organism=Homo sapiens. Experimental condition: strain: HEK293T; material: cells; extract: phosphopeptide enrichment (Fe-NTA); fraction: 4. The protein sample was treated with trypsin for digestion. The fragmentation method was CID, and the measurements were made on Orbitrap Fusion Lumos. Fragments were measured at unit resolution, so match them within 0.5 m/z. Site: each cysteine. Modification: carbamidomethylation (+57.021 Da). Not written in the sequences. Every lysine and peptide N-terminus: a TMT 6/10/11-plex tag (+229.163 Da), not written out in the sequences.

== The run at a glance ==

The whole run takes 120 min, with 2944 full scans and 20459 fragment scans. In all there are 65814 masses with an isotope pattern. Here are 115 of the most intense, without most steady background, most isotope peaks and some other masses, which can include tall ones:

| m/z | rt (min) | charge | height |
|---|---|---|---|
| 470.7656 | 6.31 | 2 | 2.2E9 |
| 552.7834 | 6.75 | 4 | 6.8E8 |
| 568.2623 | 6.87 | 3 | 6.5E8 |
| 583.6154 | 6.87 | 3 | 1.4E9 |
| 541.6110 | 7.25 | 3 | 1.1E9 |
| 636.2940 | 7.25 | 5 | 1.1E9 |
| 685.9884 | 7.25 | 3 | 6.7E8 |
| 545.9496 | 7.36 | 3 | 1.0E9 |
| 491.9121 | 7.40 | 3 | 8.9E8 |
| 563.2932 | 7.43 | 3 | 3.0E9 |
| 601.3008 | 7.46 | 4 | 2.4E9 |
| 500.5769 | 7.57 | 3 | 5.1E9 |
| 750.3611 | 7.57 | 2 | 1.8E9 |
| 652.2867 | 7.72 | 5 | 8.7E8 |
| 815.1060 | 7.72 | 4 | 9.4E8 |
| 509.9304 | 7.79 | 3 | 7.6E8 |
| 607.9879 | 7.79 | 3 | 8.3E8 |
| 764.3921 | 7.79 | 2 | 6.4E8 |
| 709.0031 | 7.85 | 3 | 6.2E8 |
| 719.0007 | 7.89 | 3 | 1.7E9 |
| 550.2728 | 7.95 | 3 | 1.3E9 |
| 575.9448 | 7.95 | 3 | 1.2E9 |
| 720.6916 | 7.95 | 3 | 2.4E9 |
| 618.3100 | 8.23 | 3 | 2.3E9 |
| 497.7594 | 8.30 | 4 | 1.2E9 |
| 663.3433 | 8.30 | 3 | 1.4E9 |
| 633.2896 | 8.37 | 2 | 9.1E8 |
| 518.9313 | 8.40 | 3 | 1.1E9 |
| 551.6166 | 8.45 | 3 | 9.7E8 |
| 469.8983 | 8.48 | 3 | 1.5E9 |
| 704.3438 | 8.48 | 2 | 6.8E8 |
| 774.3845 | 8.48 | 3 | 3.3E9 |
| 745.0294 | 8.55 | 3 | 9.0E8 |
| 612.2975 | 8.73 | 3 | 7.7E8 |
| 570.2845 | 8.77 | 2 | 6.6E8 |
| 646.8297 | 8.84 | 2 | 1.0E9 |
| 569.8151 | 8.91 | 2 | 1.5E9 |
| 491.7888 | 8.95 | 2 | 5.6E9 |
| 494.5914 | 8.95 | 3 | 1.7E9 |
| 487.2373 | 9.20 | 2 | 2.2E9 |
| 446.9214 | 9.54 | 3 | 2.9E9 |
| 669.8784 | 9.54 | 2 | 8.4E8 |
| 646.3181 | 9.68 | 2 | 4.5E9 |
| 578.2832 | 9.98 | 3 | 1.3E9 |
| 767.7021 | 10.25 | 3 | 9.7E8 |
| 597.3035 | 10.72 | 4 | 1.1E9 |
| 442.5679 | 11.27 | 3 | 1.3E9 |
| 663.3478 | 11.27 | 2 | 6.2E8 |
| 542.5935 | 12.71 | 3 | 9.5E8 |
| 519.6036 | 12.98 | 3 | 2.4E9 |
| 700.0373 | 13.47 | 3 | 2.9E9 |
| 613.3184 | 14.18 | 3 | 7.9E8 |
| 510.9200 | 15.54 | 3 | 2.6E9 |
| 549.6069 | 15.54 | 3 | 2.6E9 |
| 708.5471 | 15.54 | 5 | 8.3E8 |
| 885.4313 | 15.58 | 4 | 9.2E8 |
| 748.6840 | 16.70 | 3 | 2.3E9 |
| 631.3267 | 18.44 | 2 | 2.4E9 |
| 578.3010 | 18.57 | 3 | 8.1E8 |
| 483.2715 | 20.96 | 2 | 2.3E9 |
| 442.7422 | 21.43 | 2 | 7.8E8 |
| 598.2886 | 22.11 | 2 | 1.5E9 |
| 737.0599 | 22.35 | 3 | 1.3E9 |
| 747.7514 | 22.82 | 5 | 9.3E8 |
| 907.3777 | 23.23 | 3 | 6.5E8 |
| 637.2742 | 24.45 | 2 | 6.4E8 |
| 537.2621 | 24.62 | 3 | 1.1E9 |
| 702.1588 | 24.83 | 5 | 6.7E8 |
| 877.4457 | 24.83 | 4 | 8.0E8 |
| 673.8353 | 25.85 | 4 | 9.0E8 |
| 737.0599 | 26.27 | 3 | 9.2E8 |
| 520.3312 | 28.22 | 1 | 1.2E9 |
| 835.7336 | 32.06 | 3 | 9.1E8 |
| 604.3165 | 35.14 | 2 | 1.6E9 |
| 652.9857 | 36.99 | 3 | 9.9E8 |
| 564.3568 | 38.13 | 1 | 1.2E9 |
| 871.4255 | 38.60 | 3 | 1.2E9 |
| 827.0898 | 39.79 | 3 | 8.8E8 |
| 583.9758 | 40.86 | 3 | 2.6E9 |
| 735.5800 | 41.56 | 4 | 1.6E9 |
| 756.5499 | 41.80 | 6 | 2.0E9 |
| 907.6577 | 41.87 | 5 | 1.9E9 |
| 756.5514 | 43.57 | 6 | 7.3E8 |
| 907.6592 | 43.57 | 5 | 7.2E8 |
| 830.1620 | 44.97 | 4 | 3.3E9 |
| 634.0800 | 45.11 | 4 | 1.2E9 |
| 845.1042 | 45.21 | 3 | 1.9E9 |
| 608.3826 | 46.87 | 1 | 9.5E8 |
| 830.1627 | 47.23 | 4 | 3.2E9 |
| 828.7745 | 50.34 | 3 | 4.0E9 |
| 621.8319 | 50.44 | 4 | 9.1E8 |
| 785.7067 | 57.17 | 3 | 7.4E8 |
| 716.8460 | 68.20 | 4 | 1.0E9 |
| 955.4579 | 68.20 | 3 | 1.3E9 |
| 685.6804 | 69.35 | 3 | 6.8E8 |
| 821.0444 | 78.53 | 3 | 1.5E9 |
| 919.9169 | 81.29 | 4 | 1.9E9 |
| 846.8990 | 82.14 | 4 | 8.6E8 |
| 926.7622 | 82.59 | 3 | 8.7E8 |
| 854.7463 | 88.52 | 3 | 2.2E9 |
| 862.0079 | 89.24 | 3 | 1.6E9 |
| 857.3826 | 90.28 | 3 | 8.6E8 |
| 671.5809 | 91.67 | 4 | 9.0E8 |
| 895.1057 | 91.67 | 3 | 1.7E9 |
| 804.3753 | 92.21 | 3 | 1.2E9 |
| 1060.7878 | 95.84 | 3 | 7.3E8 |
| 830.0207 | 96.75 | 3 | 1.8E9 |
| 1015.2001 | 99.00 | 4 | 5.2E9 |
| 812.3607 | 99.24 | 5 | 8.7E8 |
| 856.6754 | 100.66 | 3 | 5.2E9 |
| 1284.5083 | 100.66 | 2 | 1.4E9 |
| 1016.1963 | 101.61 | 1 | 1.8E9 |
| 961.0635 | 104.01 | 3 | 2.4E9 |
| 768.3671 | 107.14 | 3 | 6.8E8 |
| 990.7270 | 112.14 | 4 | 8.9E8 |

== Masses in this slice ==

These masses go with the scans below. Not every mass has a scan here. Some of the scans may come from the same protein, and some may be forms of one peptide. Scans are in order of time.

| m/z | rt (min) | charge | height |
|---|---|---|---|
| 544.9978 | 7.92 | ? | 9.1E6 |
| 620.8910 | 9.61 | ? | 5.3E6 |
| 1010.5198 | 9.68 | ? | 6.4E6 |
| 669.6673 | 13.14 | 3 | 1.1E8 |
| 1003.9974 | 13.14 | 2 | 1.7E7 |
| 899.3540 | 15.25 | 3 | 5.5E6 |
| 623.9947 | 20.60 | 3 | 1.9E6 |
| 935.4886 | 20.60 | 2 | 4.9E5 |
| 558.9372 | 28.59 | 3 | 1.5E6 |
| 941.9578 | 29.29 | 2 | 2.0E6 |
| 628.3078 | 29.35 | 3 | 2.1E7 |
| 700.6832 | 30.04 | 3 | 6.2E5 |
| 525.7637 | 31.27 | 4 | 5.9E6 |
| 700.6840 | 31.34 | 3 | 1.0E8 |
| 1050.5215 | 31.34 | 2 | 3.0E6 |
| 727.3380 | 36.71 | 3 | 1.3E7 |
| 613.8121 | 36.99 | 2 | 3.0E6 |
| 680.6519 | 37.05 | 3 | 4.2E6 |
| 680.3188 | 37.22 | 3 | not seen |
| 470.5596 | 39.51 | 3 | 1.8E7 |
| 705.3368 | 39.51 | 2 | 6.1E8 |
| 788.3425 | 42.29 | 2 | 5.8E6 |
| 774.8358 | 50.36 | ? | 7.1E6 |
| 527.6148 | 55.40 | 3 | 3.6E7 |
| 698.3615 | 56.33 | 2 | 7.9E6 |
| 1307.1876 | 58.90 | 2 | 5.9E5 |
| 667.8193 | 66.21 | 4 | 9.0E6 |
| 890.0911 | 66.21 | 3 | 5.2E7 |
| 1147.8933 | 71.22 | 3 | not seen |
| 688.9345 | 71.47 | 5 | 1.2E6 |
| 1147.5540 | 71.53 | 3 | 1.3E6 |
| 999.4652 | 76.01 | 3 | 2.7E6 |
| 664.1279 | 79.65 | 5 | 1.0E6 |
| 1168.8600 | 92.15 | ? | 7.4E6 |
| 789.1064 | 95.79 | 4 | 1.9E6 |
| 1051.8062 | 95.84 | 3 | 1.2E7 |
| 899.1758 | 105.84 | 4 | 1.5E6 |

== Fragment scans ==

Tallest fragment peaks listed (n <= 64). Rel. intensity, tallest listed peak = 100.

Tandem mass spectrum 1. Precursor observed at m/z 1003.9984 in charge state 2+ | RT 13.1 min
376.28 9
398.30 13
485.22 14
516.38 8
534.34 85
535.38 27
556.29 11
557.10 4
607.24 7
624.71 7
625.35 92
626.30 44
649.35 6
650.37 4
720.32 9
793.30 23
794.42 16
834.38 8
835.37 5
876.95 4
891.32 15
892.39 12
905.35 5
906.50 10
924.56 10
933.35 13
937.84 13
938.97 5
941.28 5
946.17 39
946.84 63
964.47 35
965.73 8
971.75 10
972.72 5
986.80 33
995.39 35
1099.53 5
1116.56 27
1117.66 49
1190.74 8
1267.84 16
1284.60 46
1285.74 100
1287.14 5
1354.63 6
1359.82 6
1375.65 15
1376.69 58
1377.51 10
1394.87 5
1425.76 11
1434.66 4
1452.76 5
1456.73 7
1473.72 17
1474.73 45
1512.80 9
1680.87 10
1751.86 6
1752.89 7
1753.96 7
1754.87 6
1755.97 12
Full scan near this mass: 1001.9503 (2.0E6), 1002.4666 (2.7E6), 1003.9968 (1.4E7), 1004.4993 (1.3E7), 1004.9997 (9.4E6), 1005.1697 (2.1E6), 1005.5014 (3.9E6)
Top hit: PASAS[Phospho]PAPNANADGTK
ID confidence: firm, 99%
Alternatives: none
Source protein: BCL-6 corepressor (BCOR, Q6W2J9)
Annotation: y1 at 376.28, b2 at 398.30, b3 at 485.22, y3-H2O at 516.38, y3 at 534.34, y3 13C at 535.38, b4 at 556.29, b4 13C at 557.10, b5-H3PO4 at 625.35, b5-H3PO4 13C at 626.30, y4 at 649.35, y5 at 720.32, b7-H3PO4 at 793.30, y6 at 834.38, y6 13C at 835.37, b7 at 891.32, y7 at 905.35, precursor-H2O^2 at 995.39, y9-NH3 at 1099.53, y9 at 1116.56, y11 at 1284.60, b13-H3PO4 at 1375.65, y12-NH3 at 1434.66, b13-NH3 at 1456.73, b13 at 1473.72, b14-H2O at 1512.80, y15 at 1680.87

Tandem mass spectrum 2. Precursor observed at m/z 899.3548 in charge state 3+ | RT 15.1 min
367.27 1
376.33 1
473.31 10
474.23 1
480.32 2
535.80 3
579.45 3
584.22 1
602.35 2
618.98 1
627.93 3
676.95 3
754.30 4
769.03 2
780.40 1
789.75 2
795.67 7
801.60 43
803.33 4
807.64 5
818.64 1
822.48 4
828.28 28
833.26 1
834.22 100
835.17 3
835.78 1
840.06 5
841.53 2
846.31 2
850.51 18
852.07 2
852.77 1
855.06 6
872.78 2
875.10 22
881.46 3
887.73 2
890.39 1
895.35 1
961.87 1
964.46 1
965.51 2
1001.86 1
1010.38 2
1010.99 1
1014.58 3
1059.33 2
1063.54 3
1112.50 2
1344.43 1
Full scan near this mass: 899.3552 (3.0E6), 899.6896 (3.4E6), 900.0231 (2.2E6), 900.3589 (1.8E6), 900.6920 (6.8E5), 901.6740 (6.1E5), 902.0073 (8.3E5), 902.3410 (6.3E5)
Top hit: HIVSNDS[Phospho]S[Phospho]DS[Phospho]DDESHEPK
ID confidence: fair, 80%
Alternatives: HIVSNDS[Phospho]S[Phospho]DSDDES[Phospho]HEPK (speculative, 5%)
Too few site-determining ions to place the modification firmly.
Source protein: Cytosolic phospholipase A2 (PLA2G4A, P47712)
Annotation (best match): y2 at 473.31, y2 13C at 474.23, y7^2 at 535.80, b3 at 579.45, y9-H3PO4^2 at 627.93, y9^2 at 676.95, b12-H3PO4^2 at 822.48, y15-H3PO4^2 at 1010.38, b16-H3PO4^2 at 1063.54

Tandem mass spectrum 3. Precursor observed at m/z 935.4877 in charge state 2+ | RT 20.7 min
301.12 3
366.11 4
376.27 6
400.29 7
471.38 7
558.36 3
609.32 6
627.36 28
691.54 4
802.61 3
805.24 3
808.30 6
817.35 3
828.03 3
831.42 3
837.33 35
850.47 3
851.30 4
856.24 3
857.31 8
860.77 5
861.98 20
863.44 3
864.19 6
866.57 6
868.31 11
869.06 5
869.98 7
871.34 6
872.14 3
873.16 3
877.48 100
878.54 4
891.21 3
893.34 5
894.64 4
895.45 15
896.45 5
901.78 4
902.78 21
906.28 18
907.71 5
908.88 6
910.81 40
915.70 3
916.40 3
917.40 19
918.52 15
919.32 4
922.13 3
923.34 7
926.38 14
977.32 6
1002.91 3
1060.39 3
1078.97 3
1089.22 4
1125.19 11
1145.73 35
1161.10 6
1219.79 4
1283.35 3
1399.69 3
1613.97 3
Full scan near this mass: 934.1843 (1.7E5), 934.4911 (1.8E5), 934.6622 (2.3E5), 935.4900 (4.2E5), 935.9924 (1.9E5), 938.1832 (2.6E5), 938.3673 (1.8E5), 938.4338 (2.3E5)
Top hit: AVASS[Phospho]PAATNSEVK
ID confidence: firm, 98%
Alternatives: none
Source protein: Calmodulin-regulated spectrin-associated protein 3 (CAMSAP3, Q9P1Y5)
Annotation: b1 at 301.12, y1 at 376.27, b2 at 400.29, b3 at 471.38, b4 at 558.36, b5-H3PO4 at 627.36, b8-H3PO4 at 866.57, b7 at 893.34, y6 at 906.28, precursor-H2O^2 at 926.38, y9 at 1145.73, y11 at 1399.69

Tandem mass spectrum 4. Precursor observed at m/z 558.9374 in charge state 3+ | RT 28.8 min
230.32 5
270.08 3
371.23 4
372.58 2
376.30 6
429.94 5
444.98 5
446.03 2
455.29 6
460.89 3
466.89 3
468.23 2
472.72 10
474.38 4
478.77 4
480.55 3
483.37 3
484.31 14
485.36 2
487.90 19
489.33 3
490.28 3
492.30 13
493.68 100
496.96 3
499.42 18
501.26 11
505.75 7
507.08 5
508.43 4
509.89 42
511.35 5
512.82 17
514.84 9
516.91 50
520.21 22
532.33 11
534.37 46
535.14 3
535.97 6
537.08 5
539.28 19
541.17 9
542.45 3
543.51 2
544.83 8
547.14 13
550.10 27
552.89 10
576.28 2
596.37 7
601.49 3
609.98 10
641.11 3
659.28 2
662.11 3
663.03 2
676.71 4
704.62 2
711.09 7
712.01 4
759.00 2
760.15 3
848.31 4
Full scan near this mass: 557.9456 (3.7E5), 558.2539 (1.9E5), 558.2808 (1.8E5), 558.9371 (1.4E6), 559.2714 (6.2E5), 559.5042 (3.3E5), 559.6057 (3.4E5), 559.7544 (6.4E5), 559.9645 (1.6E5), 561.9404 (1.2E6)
Top hit: no confident match

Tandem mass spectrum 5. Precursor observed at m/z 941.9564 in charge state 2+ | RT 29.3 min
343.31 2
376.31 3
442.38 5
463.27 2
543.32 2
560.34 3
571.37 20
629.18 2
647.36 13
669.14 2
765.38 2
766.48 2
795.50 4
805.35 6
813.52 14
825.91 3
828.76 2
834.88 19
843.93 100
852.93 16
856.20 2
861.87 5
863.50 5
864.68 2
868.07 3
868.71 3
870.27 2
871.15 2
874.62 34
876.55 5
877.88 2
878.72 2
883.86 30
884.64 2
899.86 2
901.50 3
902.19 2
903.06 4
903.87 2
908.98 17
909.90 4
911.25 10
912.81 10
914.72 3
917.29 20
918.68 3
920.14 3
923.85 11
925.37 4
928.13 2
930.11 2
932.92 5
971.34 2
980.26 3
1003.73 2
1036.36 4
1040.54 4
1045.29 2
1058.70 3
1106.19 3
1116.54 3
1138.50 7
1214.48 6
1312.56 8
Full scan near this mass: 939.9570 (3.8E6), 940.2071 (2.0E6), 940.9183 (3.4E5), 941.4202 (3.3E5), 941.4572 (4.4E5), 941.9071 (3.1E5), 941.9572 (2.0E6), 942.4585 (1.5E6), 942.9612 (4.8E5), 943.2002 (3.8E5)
Top hit: LVEPHS[Phospho]PS[Phospho]PSSK
ID confidence: good, 95%
Alternatives: none
Source protein: Zinc finger protein 609 (ZNF609, O15014)
Annotation: b1 at 343.31, y1 at 376.31, b2 at 442.38, y2 at 463.27, a3 at 543.32, b3 at 571.37, y4 at 647.36, b5 at 805.35, y6-H3PO4 at 813.52, b6-H3PO4 at 874.62, y6 at 911.25, precursor-H2O^2 at 932.92, b8-H3PO4 at 1138.50, y9-H3PO4 at 1214.48, y9 at 1312.56

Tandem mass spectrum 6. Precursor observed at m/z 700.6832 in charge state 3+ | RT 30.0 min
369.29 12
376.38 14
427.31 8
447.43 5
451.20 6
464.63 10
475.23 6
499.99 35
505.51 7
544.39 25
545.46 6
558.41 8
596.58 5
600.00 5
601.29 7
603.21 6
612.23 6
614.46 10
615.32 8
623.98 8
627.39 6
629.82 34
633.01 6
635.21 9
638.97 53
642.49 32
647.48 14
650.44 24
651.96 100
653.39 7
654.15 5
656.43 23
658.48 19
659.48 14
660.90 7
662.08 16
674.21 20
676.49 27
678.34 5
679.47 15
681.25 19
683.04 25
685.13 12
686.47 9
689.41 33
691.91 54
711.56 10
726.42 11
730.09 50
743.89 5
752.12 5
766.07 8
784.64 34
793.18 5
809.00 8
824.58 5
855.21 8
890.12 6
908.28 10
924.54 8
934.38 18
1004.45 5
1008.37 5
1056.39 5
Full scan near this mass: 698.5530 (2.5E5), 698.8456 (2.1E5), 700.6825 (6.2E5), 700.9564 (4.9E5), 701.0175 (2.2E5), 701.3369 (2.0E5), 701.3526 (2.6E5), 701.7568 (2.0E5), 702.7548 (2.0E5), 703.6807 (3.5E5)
Top hit: RPEPSSDYDLS[Phospho]PAK
ID confidence: firm, 99%
Alternatives: none
Source protein: BCL-6 corepressor (BCOR, Q6W2J9)
Annotation: y1 at 376.38, y2 at 447.43, b7^2 at 499.99, y3 at 544.39, y3 13C at 545.46, b3 at 612.23, b9-H2O^2 at 629.82, b9^2 at 638.97, y10-H3PO4^2 at 647.48, b10-H2O^2 at 686.47, y4 at 711.56, y5-H3PO4 at 726.42, b11-H3PO4^2 at 730.09, y5 at 824.58

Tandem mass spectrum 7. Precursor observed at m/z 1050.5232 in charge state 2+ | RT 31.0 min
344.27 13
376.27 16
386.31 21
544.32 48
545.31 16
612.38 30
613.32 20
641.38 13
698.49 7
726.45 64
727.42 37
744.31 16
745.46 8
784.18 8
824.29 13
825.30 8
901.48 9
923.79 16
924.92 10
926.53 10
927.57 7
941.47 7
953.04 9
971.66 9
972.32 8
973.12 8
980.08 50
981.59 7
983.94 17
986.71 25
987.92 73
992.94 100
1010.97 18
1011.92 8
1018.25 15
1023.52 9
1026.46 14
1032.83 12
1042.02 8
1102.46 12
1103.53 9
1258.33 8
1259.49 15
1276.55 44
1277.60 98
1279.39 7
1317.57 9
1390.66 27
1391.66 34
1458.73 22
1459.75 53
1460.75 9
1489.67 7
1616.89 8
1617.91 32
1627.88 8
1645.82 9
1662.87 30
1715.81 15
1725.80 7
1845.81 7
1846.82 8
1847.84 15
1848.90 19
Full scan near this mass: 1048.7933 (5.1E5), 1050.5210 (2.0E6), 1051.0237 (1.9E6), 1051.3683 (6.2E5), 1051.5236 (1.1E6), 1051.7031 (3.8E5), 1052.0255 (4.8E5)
The same neutral mass as scan 6, in a different charge state. Recurring here: that scan's b3, y1 and y3.
Top hit: RPEPSSDYDLS[Phospho]PAK
ID confidence: firm, 99%
Alternatives: none
Source protein: BCL-6 corepressor (BCOR, Q6W2J9)
Annotation: y1 at 376.27, b1 at 386.31, y3 at 544.32, y3 13C at 545.31, b3 at 612.38, y5-H3PO4 at 726.45, y5-H3PO4 13C at 727.42, b7-NH3 at 981.59, y7 at 1102.46, y7 13C at 1103.53, b9-NH3 at 1259.49, b9 at 1276.55, y11-H3PO4 at 1390.66, y10 at 1391.66, b11-H3PO4 at 1458.73, y13-H3PO4 at 1616.89, y12 at 1617.91

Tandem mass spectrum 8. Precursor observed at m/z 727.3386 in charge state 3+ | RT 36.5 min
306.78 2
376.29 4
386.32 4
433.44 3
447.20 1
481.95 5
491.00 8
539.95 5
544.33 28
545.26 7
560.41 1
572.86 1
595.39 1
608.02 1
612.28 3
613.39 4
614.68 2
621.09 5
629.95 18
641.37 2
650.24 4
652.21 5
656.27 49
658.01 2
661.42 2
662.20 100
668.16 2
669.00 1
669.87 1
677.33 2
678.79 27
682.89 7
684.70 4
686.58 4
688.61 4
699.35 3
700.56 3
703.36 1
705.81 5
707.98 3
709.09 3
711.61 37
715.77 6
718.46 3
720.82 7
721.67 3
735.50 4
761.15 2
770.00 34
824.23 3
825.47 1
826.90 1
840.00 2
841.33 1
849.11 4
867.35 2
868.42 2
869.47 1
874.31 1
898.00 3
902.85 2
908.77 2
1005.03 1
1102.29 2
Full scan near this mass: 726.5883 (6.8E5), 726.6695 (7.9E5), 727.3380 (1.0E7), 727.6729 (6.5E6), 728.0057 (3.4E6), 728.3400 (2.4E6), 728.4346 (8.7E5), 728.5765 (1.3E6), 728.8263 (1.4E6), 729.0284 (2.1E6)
Against scan 7, the neutral mass is about 79.96 Da heavier. Recurring here: scan 7's b1, y1 and y3.
Top hit: RPEPSS[Phospho]DYDLS[Phospho]PAK
ID confidence: tentative, 50%
Alternatives: RPEPS[Phospho]SDYDLS[Phospho]PAK (tentative, 50%)
Too few site-determining ions to place the modification firmly.
Source protein: BCL-6 corepressor (BCOR, Q6W2J9)
Annotation (best match): y1 at 376.29, b1 at 386.32, b6-H3PO4^2 at 433.44, b7-H3PO4^2 at 491.00, b7^2 at 539.95, y3 at 544.33, y3 13C at 545.26, y4-H3PO4 at 613.39, b9-H3PO4^2 at 629.95, b9^2 at 678.79, b10-H3PO4^2 at 686.58, y4 at 711.61, b10^2 at 735.50, b11-H3PO4^2 at 770.00, y13-H3PO4^2 at 849.11, y13^2 at 898.00

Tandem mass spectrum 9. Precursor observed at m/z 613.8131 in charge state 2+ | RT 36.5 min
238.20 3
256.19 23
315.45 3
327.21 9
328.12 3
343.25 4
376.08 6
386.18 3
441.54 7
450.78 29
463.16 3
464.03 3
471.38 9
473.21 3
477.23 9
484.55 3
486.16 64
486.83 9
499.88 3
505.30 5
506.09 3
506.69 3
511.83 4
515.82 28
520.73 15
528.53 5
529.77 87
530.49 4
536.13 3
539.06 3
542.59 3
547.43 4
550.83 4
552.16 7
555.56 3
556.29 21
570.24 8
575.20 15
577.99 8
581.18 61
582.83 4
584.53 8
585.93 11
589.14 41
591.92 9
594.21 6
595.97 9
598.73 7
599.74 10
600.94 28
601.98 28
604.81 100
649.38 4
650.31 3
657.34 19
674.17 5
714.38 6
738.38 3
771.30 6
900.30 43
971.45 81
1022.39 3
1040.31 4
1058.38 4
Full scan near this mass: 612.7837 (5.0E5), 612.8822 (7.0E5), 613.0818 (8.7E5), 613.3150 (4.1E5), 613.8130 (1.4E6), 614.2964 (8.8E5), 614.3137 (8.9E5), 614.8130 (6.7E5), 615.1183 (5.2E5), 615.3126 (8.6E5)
Top hit: no peptide assigned

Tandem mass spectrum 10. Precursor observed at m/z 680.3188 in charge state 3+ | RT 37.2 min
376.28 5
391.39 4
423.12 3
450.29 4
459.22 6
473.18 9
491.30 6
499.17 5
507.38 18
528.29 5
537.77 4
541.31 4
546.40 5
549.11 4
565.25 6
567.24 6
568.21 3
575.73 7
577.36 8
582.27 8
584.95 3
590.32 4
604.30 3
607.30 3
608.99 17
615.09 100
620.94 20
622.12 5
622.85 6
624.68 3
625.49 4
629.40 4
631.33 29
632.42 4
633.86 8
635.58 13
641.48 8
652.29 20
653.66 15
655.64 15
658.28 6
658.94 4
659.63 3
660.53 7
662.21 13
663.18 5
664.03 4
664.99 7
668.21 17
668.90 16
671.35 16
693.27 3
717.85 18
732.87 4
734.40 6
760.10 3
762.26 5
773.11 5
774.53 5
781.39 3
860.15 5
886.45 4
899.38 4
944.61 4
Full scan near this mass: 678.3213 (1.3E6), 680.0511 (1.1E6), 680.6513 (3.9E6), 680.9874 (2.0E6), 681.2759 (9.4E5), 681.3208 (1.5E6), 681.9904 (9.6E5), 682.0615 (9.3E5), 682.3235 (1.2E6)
Top hit: AHS[Phospho]PALGVHS[Phospho]FSGVQR
ID confidence: good, 85%
Alternatives: AHS[Phospho]PALGVHSFS[Phospho]GVQR (speculative, 15%)
Too few site-determining ions to place the modification firmly.
Source protein: Anaphase-promoting complex subunit 1 (ANAPC1, Q9H1A4)
Annotation (best match): y4 at 459.22, b3-H3PO4 at 507.38, b9-H3PO4^2 at 541.31, y5 at 546.40, b4-H3PO4 at 604.30, y11^2 at 633.86, y13-H3PO4^2 at 668.90, y6 at 693.27, y13^2 at 717.85, b6 at 886.45, b8-H3PO4 at 944.61

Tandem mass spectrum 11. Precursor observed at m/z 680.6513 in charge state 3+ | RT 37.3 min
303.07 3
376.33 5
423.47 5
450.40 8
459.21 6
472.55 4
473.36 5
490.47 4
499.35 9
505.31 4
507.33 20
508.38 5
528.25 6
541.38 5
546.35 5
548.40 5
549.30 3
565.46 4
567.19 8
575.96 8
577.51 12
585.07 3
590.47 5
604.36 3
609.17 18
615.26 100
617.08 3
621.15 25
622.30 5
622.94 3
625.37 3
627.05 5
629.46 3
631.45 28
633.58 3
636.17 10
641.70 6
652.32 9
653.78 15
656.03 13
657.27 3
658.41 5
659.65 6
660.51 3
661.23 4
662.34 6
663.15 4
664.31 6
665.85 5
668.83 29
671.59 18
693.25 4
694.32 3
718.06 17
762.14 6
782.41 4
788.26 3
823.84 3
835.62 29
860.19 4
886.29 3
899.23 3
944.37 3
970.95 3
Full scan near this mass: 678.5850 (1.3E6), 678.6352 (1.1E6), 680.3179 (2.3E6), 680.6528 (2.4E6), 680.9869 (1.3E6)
Top hit: AHS[Phospho]PALGVHS[Phospho]FSGVQR as its M+1 isotope
ID confidence: fair, 75%
Alternatives: AHS[Phospho]PALGVHSFS[Phospho]GVQR as its M+1 isotope (speculative, 15%)
Too few site-determining ions to place the modification firmly.
Source protein: Anaphase-promoting complex subunit 1 (ANAPC1, Q9H1A4)
Annotation (best match): y4 at 459.21, y8^2 at 499.35, b3-H3PO4 at 507.33, b3-H3PO4 13C at 508.38, b9-H3PO4^2 at 541.38, y5 at 546.35, y10^2 at 577.51, b4-H3PO4 at 604.36, y13-H3PO4^2 at 668.83, y6 at 693.25, y13^2 at 718.06, b6 at 886.29

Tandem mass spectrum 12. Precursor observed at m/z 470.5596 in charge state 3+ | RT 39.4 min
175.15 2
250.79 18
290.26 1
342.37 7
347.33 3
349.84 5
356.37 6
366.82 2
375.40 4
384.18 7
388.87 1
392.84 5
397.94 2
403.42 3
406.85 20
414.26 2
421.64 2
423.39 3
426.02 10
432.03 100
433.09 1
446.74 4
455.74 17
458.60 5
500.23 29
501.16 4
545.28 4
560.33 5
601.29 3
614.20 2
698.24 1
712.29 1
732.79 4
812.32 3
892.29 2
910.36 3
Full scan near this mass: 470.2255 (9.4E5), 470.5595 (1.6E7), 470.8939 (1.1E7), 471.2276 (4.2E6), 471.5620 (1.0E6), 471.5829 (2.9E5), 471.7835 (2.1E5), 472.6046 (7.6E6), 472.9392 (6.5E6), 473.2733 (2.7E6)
Top hit: PSMS[Phospho]PTPLDR
ID confidence: good, 90%
Alternatives: none
Annotation: y4^2 at 250.79, y6^2 at 349.84, b5-H3PO4^2 at 356.37, y7-H3PO4^2 at 384.18, b6-H3PO4^2 at 406.85, b2 at 414.26, b6-H2O^2 at 446.74, y4 at 500.23, y4 13C at 501.16, b3 at 545.28, y5 at 601.29, b4-H3PO4 at 614.20, b4 at 712.29, b6-H3PO4 at 812.32, b6 at 910.36

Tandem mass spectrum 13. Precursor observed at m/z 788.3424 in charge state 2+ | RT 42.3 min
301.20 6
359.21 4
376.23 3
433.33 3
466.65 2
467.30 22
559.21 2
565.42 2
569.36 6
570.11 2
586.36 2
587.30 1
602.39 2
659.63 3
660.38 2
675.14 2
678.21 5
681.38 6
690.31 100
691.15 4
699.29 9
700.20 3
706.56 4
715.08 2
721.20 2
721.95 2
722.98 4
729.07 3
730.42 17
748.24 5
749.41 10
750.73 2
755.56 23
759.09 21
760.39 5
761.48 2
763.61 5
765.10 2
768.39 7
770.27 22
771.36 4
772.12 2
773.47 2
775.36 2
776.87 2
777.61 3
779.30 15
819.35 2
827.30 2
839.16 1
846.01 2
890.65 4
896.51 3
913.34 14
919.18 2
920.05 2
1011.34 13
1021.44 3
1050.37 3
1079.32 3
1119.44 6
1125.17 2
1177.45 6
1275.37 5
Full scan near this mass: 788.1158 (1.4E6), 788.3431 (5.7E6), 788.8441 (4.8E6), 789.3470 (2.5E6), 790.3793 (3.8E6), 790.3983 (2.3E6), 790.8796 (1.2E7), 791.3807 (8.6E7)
Top hit: APS[Phospho]PSGLMS[Phospho]PSR
ID confidence: firm, 98%
Alternatives: none
Source protein: Calmodulin-regulated spectrin-associated protein 3 (CAMSAP3, Q9P1Y5)
Annotation: b1 at 301.20, y3 at 359.21, b3-H3PO4 at 467.30, y5-H3PO4 at 559.21, b5 at 749.41, y6 at 770.27, y6 13C at 771.36, precursor-H2O^2 at 779.30, y7 at 827.30, y9-H3PO4 at 913.34, y9 at 1011.34, b8 at 1050.37, b9-H3PO4 at 1119.44, y11-H3PO4 at 1177.45, y11 at 1275.37

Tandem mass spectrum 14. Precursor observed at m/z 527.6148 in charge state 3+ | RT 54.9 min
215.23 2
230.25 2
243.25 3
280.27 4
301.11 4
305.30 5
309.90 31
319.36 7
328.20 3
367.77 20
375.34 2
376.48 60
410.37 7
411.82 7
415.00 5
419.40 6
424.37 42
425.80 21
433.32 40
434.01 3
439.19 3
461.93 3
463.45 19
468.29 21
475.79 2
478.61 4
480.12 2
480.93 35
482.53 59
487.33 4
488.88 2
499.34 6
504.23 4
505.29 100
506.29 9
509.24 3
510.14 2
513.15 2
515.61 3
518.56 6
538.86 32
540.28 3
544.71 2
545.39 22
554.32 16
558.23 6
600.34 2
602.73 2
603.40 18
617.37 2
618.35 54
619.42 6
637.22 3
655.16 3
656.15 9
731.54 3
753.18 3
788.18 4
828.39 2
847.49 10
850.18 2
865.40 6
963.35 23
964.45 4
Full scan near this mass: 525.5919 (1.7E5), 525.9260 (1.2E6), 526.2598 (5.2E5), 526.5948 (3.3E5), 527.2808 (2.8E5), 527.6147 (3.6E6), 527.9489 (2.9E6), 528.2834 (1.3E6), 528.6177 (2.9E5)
Top hit: DGSS[Phospho]PPLLEK
ID confidence: good, 85%
Alternatives: DGS[Phospho]SPPLLEK (speculative, 15%)
Too few site-determining ions to place the modification firmly.
Source protein: BCL-6 corepressor (BCOR, Q6W2J9)
Annotation (best match): y3^2 at 309.90, b5-H3PO4^2 at 328.20, b6^2 at 425.80, b7-H3PO4^2 at 433.32, y6^2 at 463.45, b7^2 at 482.53, y2-H2O at 487.33, y2 at 505.29, y2 13C at 506.29, b8^2 at 538.86, b9-H3PO4^2 at 554.32, b4-H3PO4 at 558.23, y3-H2O at 600.34, b9^2 at 603.40, y3 at 618.35, y3 13C at 619.42, b4 at 656.15, y4 at 731.54, b5 at 753.18, b7-H3PO4 at 865.40, b7 at 963.35, b7 13C at 964.45

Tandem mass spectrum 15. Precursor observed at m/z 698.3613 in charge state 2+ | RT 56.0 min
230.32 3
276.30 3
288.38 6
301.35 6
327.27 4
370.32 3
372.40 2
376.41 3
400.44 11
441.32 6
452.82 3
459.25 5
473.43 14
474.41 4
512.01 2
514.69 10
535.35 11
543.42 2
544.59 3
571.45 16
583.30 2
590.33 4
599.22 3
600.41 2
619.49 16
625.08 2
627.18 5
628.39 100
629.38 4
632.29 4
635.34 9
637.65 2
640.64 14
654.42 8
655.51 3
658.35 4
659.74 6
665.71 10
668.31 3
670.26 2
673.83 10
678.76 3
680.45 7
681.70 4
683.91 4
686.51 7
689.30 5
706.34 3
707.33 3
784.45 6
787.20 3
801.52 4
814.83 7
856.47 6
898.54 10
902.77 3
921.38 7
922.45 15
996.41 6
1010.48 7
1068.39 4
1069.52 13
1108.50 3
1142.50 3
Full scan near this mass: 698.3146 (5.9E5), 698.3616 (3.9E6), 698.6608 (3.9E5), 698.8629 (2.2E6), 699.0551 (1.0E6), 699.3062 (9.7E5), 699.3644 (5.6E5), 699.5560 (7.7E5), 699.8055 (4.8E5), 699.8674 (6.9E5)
Top hit: unknown

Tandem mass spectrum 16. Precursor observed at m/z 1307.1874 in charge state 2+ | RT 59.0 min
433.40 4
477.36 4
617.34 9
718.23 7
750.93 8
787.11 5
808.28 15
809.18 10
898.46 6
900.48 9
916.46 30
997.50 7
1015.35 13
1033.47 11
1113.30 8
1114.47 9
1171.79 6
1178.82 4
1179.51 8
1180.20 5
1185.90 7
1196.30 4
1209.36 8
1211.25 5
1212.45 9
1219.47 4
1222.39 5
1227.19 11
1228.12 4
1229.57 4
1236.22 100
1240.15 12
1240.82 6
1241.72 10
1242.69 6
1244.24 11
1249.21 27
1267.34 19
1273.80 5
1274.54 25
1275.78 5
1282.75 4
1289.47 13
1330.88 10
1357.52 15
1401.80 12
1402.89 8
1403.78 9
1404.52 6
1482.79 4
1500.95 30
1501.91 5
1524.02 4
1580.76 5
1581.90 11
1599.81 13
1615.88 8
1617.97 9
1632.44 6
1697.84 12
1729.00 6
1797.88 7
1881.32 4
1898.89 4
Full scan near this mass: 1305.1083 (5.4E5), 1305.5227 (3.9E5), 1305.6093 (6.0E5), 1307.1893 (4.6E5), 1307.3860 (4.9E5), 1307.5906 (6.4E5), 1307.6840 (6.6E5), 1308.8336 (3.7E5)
Top hit: EEETS[Phospho]IDVAGKPNEVTK
ID confidence: good, 90%
Alternatives: EEET[Phospho]SIDVAGKPNEVTK (speculative, 5%)
Too few site-determining ions to place the modification firmly.
Source protein: Monocarboxylate transporter 1 (SLC16A1, P53985)
Annotation (best match): y2 at 477.36, b3 at 617.34, b4 at 718.23, y10^2 at 750.93, b6-H3PO4 at 900.48, y6 at 916.46, b7-H3PO4 at 1015.35, b7 at 1113.30, b8-H3PO4 at 1114.47, b8 at 1212.45, y7 at 1273.80, y8 at 1330.88, y9 at 1401.80, y9 13C at 1402.89, y10 at 1500.95, y10 13C at 1501.91, b11-H3PO4 at 1599.81, y11 at 1615.88, b11 at 1697.84, y12 at 1729.00

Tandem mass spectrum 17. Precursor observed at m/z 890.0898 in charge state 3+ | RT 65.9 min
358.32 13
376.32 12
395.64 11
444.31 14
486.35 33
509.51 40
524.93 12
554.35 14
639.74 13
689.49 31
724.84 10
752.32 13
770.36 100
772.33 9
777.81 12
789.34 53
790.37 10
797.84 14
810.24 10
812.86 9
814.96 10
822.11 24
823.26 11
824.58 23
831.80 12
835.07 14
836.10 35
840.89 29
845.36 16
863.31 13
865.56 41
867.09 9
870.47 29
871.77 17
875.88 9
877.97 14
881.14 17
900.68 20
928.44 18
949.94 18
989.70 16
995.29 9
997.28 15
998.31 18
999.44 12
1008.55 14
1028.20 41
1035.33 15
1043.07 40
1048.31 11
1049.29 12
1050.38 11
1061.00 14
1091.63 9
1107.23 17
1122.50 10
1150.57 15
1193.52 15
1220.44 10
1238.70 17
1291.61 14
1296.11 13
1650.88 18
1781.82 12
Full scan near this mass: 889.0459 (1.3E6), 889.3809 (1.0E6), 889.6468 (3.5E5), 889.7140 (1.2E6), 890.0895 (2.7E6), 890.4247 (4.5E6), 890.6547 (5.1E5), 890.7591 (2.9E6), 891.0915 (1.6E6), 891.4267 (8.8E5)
Top hit: QPVSEPPADQVASDMPHS[Phospho]PTLR
ID confidence: firm, 99%
Alternatives: none
Source protein: BCL-6 corepressor (BCOR, Q6W2J9)
Annotation: b1 at 358.32, y6^2 or y7-H3PO4^2 at 395.64, y7^2 at 444.31, y4 at 486.35, b3 at 554.35, b11^2 at 689.49, b12^2 at 724.84, b5 at 770.36, y6-H2O at 772.33, y7-H3PO4 at 789.34, y7-NH3 at 870.47, y17^2 at 949.94, b17^2 at 1008.55, b18-H3PO4^2 at 1043.07, b19-H3PO4^2 at 1091.63, y21-H3PO4^2 or y20^2 at 1107.23, y10-H3PO4 at 1122.50, b9 at 1150.57, y11-H3PO4 at 1193.52, y10 at 1220.44, b21-H2O^2 at 1238.70, y11 at 1291.61, b14 at 1650.88, b15 at 1781.82

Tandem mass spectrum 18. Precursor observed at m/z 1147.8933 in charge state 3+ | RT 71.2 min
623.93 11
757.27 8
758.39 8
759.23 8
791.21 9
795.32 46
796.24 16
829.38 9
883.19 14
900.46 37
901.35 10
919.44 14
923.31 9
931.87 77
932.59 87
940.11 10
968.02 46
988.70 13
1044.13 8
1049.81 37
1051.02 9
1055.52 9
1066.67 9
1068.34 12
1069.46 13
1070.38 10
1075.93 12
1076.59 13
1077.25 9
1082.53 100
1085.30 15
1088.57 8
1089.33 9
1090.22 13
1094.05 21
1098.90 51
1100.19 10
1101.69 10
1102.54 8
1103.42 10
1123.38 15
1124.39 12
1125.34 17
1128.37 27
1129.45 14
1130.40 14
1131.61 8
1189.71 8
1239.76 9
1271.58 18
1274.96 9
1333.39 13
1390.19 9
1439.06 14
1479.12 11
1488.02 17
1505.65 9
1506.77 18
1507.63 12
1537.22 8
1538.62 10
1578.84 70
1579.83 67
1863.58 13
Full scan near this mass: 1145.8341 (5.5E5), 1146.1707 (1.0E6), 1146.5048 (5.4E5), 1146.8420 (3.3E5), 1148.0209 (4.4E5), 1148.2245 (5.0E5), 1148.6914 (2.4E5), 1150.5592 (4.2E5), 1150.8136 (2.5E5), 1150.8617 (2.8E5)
Top hit: VAESAAAAPQGGPELPPSPAS[Phospho]PPEQPPAPEER as its M+1 isotope
ID confidence: fair, 70%
Alternatives: VAESAAAAPQGGPELPPS[Phospho]PASPPEQPPAPEER as its M+1 isotope (speculative, 15%)
Too few site-determining ions to place the modification firmly.
Source protein: PWWP domain-containing protein 2A (PWWP2A, Q96N64)
Annotation (best match): y11^2 at 623.93, b6 at 758.39, y7 at 795.32, y7 13C at 796.24, b7 at 829.38, y16^2 or y17-H3PO4^2 at 883.19, b8 at 900.46, b8 13C at 901.35, y8 at 923.31, y17^2 at 931.87, y18^2 at 988.70, y19-H2O^2 at 1044.13, y20^2 at 1101.69, y21^2 at 1130.40, b12 at 1239.76, y24^2 at 1271.58, b25-H3PO4^2 at 1274.96, b15 at 1578.84, b15 13C at 1579.83

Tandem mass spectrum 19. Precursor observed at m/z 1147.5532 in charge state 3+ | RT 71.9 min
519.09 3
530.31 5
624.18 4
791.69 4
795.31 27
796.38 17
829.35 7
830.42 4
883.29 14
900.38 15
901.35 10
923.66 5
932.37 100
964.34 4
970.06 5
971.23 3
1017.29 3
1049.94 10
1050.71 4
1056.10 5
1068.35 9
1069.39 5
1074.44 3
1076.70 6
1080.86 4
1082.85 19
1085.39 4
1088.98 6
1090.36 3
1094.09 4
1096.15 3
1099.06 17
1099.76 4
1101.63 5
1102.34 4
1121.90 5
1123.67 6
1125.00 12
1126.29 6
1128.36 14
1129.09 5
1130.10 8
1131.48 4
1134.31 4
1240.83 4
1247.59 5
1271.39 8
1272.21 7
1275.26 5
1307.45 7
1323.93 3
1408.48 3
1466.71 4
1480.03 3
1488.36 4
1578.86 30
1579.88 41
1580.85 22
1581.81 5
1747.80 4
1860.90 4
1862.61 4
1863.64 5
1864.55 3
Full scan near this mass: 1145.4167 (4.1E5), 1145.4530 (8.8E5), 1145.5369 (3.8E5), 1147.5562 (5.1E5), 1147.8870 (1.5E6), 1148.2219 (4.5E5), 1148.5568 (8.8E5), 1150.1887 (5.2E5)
Top hit: VAESAAAAPQGGPELPPSPAS[Phospho]PPEQPPAPEER
ID confidence: good, 85%
Alternatives: VAESAAAAPQGGPELPPS[Phospho]PASPPEQPPAPEER (speculative, 5%)
Too few site-determining ions to place the modification firmly.
Source protein: PWWP domain-containing protein 2A (PWWP2A, Q96N64)
Annotation (best match): y4 at 530.31, y7 at 795.31, y7 13C at 796.38, b7 at 829.35, b7 13C at 830.42, y16^2 at 883.29, b8 at 900.38, b8 13C at 901.35, y17^2 at 932.37, b19-H2O^2 at 970.06, y21-H3PO4^2 at 1080.86, b21-H2O^2 at 1088.98, y20^2 at 1101.63, y21^2 at 1130.10, y10-H2O at 1131.48, b15 at 1578.86, y17 at 1862.61, y17 13C at 1863.64

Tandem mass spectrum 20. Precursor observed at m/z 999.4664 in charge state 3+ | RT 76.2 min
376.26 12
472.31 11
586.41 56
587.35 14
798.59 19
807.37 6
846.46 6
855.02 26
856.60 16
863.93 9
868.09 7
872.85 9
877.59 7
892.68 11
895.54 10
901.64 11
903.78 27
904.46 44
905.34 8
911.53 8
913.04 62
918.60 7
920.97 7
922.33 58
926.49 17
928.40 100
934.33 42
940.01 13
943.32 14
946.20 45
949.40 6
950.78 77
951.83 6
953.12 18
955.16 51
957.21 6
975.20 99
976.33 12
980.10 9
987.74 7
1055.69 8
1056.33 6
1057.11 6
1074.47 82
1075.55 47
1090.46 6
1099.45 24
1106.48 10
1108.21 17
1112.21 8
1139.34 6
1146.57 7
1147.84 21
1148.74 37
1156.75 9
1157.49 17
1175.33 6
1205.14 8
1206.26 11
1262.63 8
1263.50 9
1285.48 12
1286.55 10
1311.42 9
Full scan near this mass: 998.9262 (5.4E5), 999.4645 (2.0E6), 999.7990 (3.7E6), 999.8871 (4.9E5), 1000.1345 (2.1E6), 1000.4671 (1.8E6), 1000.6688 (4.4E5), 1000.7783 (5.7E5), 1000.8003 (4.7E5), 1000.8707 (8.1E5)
Top hit: EIPFNEDPNPNTHSS[Phospho]GPST[Phospho]PLK
ID confidence: speculative, 30%
Alternatives: EIPFNEDPNPNTHSSGPS[Phospho]T[Phospho]PLK (speculative, 30%); EIPFNEDPNPNTHSS[Phospho]GPS[Phospho]TPLK (speculative, 20%); EIPFNEDPNPNTHS[Phospho]SGPST[Phospho]PLK (speculative, 5%)
Too few site-determining ions to place the modification firmly.
Source protein: C2 domain-containing protein 5 (C2CD5, Q86YS7)
Annotation (best match): y1 at 376.26, b2 at 472.31, y3 at 586.41, y3 13C at 587.35, y13-H3PO4^2 at 807.37, y13^2 at 856.60, b13^2 at 868.09, b14^2 at 911.53, y15-H3PO4^2 or y14^2 at 913.04, b15-H3PO4^2 at 946.20, y15-H2O^2 at 953.12, b7 at 1074.47, b7 13C at 1075.55, b18-H2O^2 at 1106.48, y8-H2O or b19-H3PO4^2 at 1157.49, y8 at 1175.33, y9 at 1262.63, y20^2 at 1263.50, b9 at 1285.48, b9 13C at 1286.55, b21^2 or y21-NH3^2 at 1311.42

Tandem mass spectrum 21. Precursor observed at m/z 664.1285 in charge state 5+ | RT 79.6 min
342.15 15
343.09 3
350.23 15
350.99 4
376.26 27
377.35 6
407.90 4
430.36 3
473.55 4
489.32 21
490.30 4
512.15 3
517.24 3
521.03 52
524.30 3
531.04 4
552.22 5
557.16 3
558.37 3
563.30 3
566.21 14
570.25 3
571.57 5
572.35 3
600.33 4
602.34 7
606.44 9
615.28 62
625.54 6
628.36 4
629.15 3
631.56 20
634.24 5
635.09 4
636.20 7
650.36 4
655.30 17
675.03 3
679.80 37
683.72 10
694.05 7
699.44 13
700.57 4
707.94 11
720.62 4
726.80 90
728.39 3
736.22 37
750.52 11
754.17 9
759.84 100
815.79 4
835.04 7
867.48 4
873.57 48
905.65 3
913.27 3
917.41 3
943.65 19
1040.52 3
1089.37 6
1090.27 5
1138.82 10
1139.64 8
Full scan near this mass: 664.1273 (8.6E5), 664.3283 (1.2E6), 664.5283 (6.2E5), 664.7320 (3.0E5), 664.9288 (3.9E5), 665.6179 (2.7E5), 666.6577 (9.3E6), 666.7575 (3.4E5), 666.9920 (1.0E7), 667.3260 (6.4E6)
Top hit: KVSGDSS[Phospho]HTETT[Phospho]AEEVPEDPLLK
ID confidence: speculative, 10%
Alternatives: KVSGDSS[Phospho]HTET[Phospho]TAEEVPEDPLLK (speculative, 10%); KVSGDS[Phospho]SHTETT[Phospho]AEEVPEDPLLK (speculative, 10%); KVSGDS[Phospho]SHTET[Phospho]TAEEVPEDPLLK (speculative, 10%)
Too few site-determining ions to place the modification firmly.
Source protein: BCL-6 corepressor (BCOR, Q6W2J9), if the peptide is right
Annotation (best match): y4^2 at 350.23, y1 at 376.26, y1 13C at 377.35, y2 at 489.32, y2 13C at 490.30, y7^2 at 521.03, y3 at 602.34, b14^3 at 683.72, y4 at 699.44, y4 13C at 700.57, b15^3 at 726.80, b16^3 at 759.84, b19^3 at 873.57, y6 or b21^3 at 943.65, b16^2 or b17-H3PO4^2 at 1138.82, y8 at 1139.64

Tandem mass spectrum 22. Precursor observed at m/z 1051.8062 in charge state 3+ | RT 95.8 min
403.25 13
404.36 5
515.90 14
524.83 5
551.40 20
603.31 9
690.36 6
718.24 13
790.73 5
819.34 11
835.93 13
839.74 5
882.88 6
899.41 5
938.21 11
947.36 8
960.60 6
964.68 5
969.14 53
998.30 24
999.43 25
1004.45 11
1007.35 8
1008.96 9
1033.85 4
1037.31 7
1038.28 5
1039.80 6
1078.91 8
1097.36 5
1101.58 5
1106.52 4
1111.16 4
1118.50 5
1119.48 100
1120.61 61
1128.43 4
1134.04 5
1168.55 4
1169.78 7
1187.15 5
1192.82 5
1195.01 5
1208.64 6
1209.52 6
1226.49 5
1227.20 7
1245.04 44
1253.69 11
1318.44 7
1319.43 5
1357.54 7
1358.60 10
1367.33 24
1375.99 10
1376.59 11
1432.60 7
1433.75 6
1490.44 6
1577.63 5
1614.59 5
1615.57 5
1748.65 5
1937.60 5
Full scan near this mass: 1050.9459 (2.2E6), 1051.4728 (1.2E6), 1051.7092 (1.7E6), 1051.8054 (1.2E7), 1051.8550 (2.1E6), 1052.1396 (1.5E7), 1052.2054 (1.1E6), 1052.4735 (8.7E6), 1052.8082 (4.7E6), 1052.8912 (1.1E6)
Top hit: SSAGSAEQTAPGDSTGYMEVS[Phospho]LDSLDLR
ID confidence: firm, 98%
Alternatives: none
Source protein: Histone-lysine N-methyltransferase EHMT1 (EHMT1, Q9H9B1)
Annotation: y3 at 403.25, y5 at 603.31, b6 at 690.36, y6 at 718.24, y14-H3PO4^2 at 790.73, b7 at 819.34, y14^2 at 839.74, b8 at 947.36, y17^2 or y18-H3PO4^2 at 969.14, y8 at 998.30, y9-H3PO4 at 999.43, y19-H3PO4^2 at 1004.45, y18-H2O^2 at 1008.96, b20^2 at 1078.91, y9 at 1097.36, b10 at 1119.48, b10 13C at 1120.61, y10-H3PO4 at 1128.43, y10 at 1226.49, b23-H3PO4^2 at 1227.20, y11 at 1357.54, b25-H2O^2 or y26-NH3^2 at 1367.33, b25^2 at 1376.59, y13 at 1577.63, y15-NH3 at 1748.65, y17 at 1937.60

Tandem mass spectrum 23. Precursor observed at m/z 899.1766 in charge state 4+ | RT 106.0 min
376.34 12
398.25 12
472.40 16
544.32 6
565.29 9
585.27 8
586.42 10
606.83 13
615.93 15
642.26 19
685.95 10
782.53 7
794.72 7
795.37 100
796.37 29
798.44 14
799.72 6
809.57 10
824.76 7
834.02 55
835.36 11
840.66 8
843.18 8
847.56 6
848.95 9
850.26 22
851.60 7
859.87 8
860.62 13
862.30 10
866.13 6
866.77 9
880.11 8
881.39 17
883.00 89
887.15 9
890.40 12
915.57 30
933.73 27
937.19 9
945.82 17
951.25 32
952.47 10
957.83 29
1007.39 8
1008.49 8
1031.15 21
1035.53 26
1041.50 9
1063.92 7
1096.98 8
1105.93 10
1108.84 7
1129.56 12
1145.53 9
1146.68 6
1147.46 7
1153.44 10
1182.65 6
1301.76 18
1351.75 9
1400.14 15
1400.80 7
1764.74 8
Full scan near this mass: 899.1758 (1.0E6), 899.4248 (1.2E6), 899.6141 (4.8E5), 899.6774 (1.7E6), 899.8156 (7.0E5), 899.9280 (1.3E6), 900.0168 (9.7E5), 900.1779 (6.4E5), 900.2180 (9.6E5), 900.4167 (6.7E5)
Top hit: AEGIEGETLTAS[Phospho]PQAPGS[Phospho]PEDSEGVPLISLPR
ID confidence: tentative, 60%
Alternatives: AEGIEGETLTAS[Phospho]PQAPGSPEDS[Phospho]EGVPLISLPR (speculative, 25%)
Too few site-determining ions to place the modification firmly.
Source protein: KICSTOR complex protein SZT2 (SZT2, Q5T011)
Annotation (best match): y7^2 at 398.25, y4 at 472.40, y5 at 585.27, y7 at 795.37, y7 13C at 796.37, b15-H3PO4^2 at 834.02, b14^2 at 847.56, y16^2 or y17-H3PO4^2 at 866.77, b7 or y17^2 at 915.57, y18^2 at 951.25, y20^2 at 1063.92, b9 at 1129.56, y22^2 at 1182.65, b11 or b24-H3PO4^2 at 1301.76, b15 at 1764.74

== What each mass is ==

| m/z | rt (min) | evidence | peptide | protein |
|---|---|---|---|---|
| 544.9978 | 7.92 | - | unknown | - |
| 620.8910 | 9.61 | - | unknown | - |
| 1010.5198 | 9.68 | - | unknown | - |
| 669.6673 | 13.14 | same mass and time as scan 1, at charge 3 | PASAS[Phospho]PAPNANADGTK | BCOR |
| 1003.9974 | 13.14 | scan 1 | PASAS[Phospho]PAPNANADGTK | BCOR |
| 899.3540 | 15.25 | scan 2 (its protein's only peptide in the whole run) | HIVSNDS[Phospho]S[Phospho]DS[Phospho]DDESHEPK (site uncertain) | PLA2G4A (rests on one peptide) |
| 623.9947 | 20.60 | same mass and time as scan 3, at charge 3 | AVASS[Phospho]PAATNSEVK | CAMSAP3 |
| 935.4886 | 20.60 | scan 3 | AVASS[Phospho]PAATNSEVK | CAMSAP3 |
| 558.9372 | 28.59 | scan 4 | unknown | - |
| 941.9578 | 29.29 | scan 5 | LVEPHS[Phospho]PS[Phospho]PSSK | ZNF609 |
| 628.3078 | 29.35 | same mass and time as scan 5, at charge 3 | LVEPHS[Phospho]PS[Phospho]PSSK | ZNF609 |
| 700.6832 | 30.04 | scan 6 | RPEPSSDYDLS[Phospho]PAK | BCOR |
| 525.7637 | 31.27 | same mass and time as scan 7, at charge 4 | RPEPSSDYDLS[Phospho]PAK | BCOR |
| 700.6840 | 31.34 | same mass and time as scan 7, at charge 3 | RPEPSSDYDLS[Phospho]PAK | BCOR |
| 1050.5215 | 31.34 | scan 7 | RPEPSSDYDLS[Phospho]PAK | BCOR |
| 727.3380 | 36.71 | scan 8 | RPEPSS[Phospho]DYDLS[Phospho]PAK (site uncertain) | BCOR |
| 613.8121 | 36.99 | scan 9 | unknown | - |
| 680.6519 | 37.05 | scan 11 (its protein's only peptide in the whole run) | AHS[Phospho]PALGVHS[Phospho]FSGVQR as its M+1 isotope (site uncertain) | ANAPC1 (rests on one peptide) |
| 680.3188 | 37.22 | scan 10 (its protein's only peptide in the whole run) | AHS[Phospho]PALGVHS[Phospho]FSGVQR (site uncertain) | ANAPC1 (rests on one peptide) |
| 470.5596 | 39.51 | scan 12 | PSMS[Phospho]PTPLDR | - |
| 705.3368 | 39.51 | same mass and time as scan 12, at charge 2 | PSMS[Phospho]PTPLDR | - |
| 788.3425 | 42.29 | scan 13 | APS[Phospho]PSGLMS[Phospho]PSR | CAMSAP3 |
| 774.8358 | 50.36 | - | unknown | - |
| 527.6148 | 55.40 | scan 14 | DGSS[Phospho]PPLLEK (site uncertain) | BCOR |
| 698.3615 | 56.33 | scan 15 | unknown | - |
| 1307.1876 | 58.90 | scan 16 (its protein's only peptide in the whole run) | EEETS[Phospho]IDVAGKPNEVTK (site uncertain) | SLC16A1 (rests on one peptide) |
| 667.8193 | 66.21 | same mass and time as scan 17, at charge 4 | QPVSEPPADQVASDMPHS[Phospho]PTLR | BCOR |
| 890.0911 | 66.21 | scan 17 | QPVSEPPADQVASDMPHS[Phospho]PTLR | BCOR |
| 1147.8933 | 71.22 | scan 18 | VAESAAAAPQGGPELPPSPAS[Phospho]PPEQPPAPEER as its M+1 isotope (site uncertain) | PWWP2A |
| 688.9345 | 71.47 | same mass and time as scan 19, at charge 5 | VAESAAAAPQGGPELPPSPAS[Phospho]PPEQPPAPEER (site uncertain) | PWWP2A |
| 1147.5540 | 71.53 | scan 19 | VAESAAAAPQGGPELPPSPAS[Phospho]PPEQPPAPEER (site uncertain) | PWWP2A |
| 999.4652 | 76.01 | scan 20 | EIPFNEDPNPNTHSS[Phospho]GPST[Phospho]PLK (site uncertain) | C2CD5 |
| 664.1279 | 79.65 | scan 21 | KVSGDSS[Phospho]HTETT[Phospho]AEEVPEDPLLK (only a guess) | BCOR, if the peptide is right |
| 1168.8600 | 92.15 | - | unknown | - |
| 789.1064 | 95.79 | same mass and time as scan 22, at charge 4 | SSAGSAEQTAPGDSTGYMEVS[Phospho]LDSLDLR | EHMT1 |
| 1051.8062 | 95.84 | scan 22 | SSAGSAEQTAPGDSTGYMEVS[Phospho]LDSLDLR | EHMT1 |
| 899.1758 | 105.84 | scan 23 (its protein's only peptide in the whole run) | AEGIEGETLTAS[Phospho]PQAPGS[Phospho]PEDSEGVPLISLPR (site uncertain) | SZT2 (rests on one peptide) |

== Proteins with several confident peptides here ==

- Scans 1, 6, 7, 8, 14 and 17: 4 peptides of BCL-6 corepressor (BCOR, Q6W2J9). These scans cover residues 420-429, 567-582, 1110-1131 and 1400-1413 of its 1755 residues. Scan 21 may belong here too.
- Scans 3 and 13: 2 peptides of Calmodulin-regulated spectrin-associated protein 3 (CAMSAP3, Q9P1Y5). These scans cover residues 550-563 and 1072-1083 of its 1249 residues.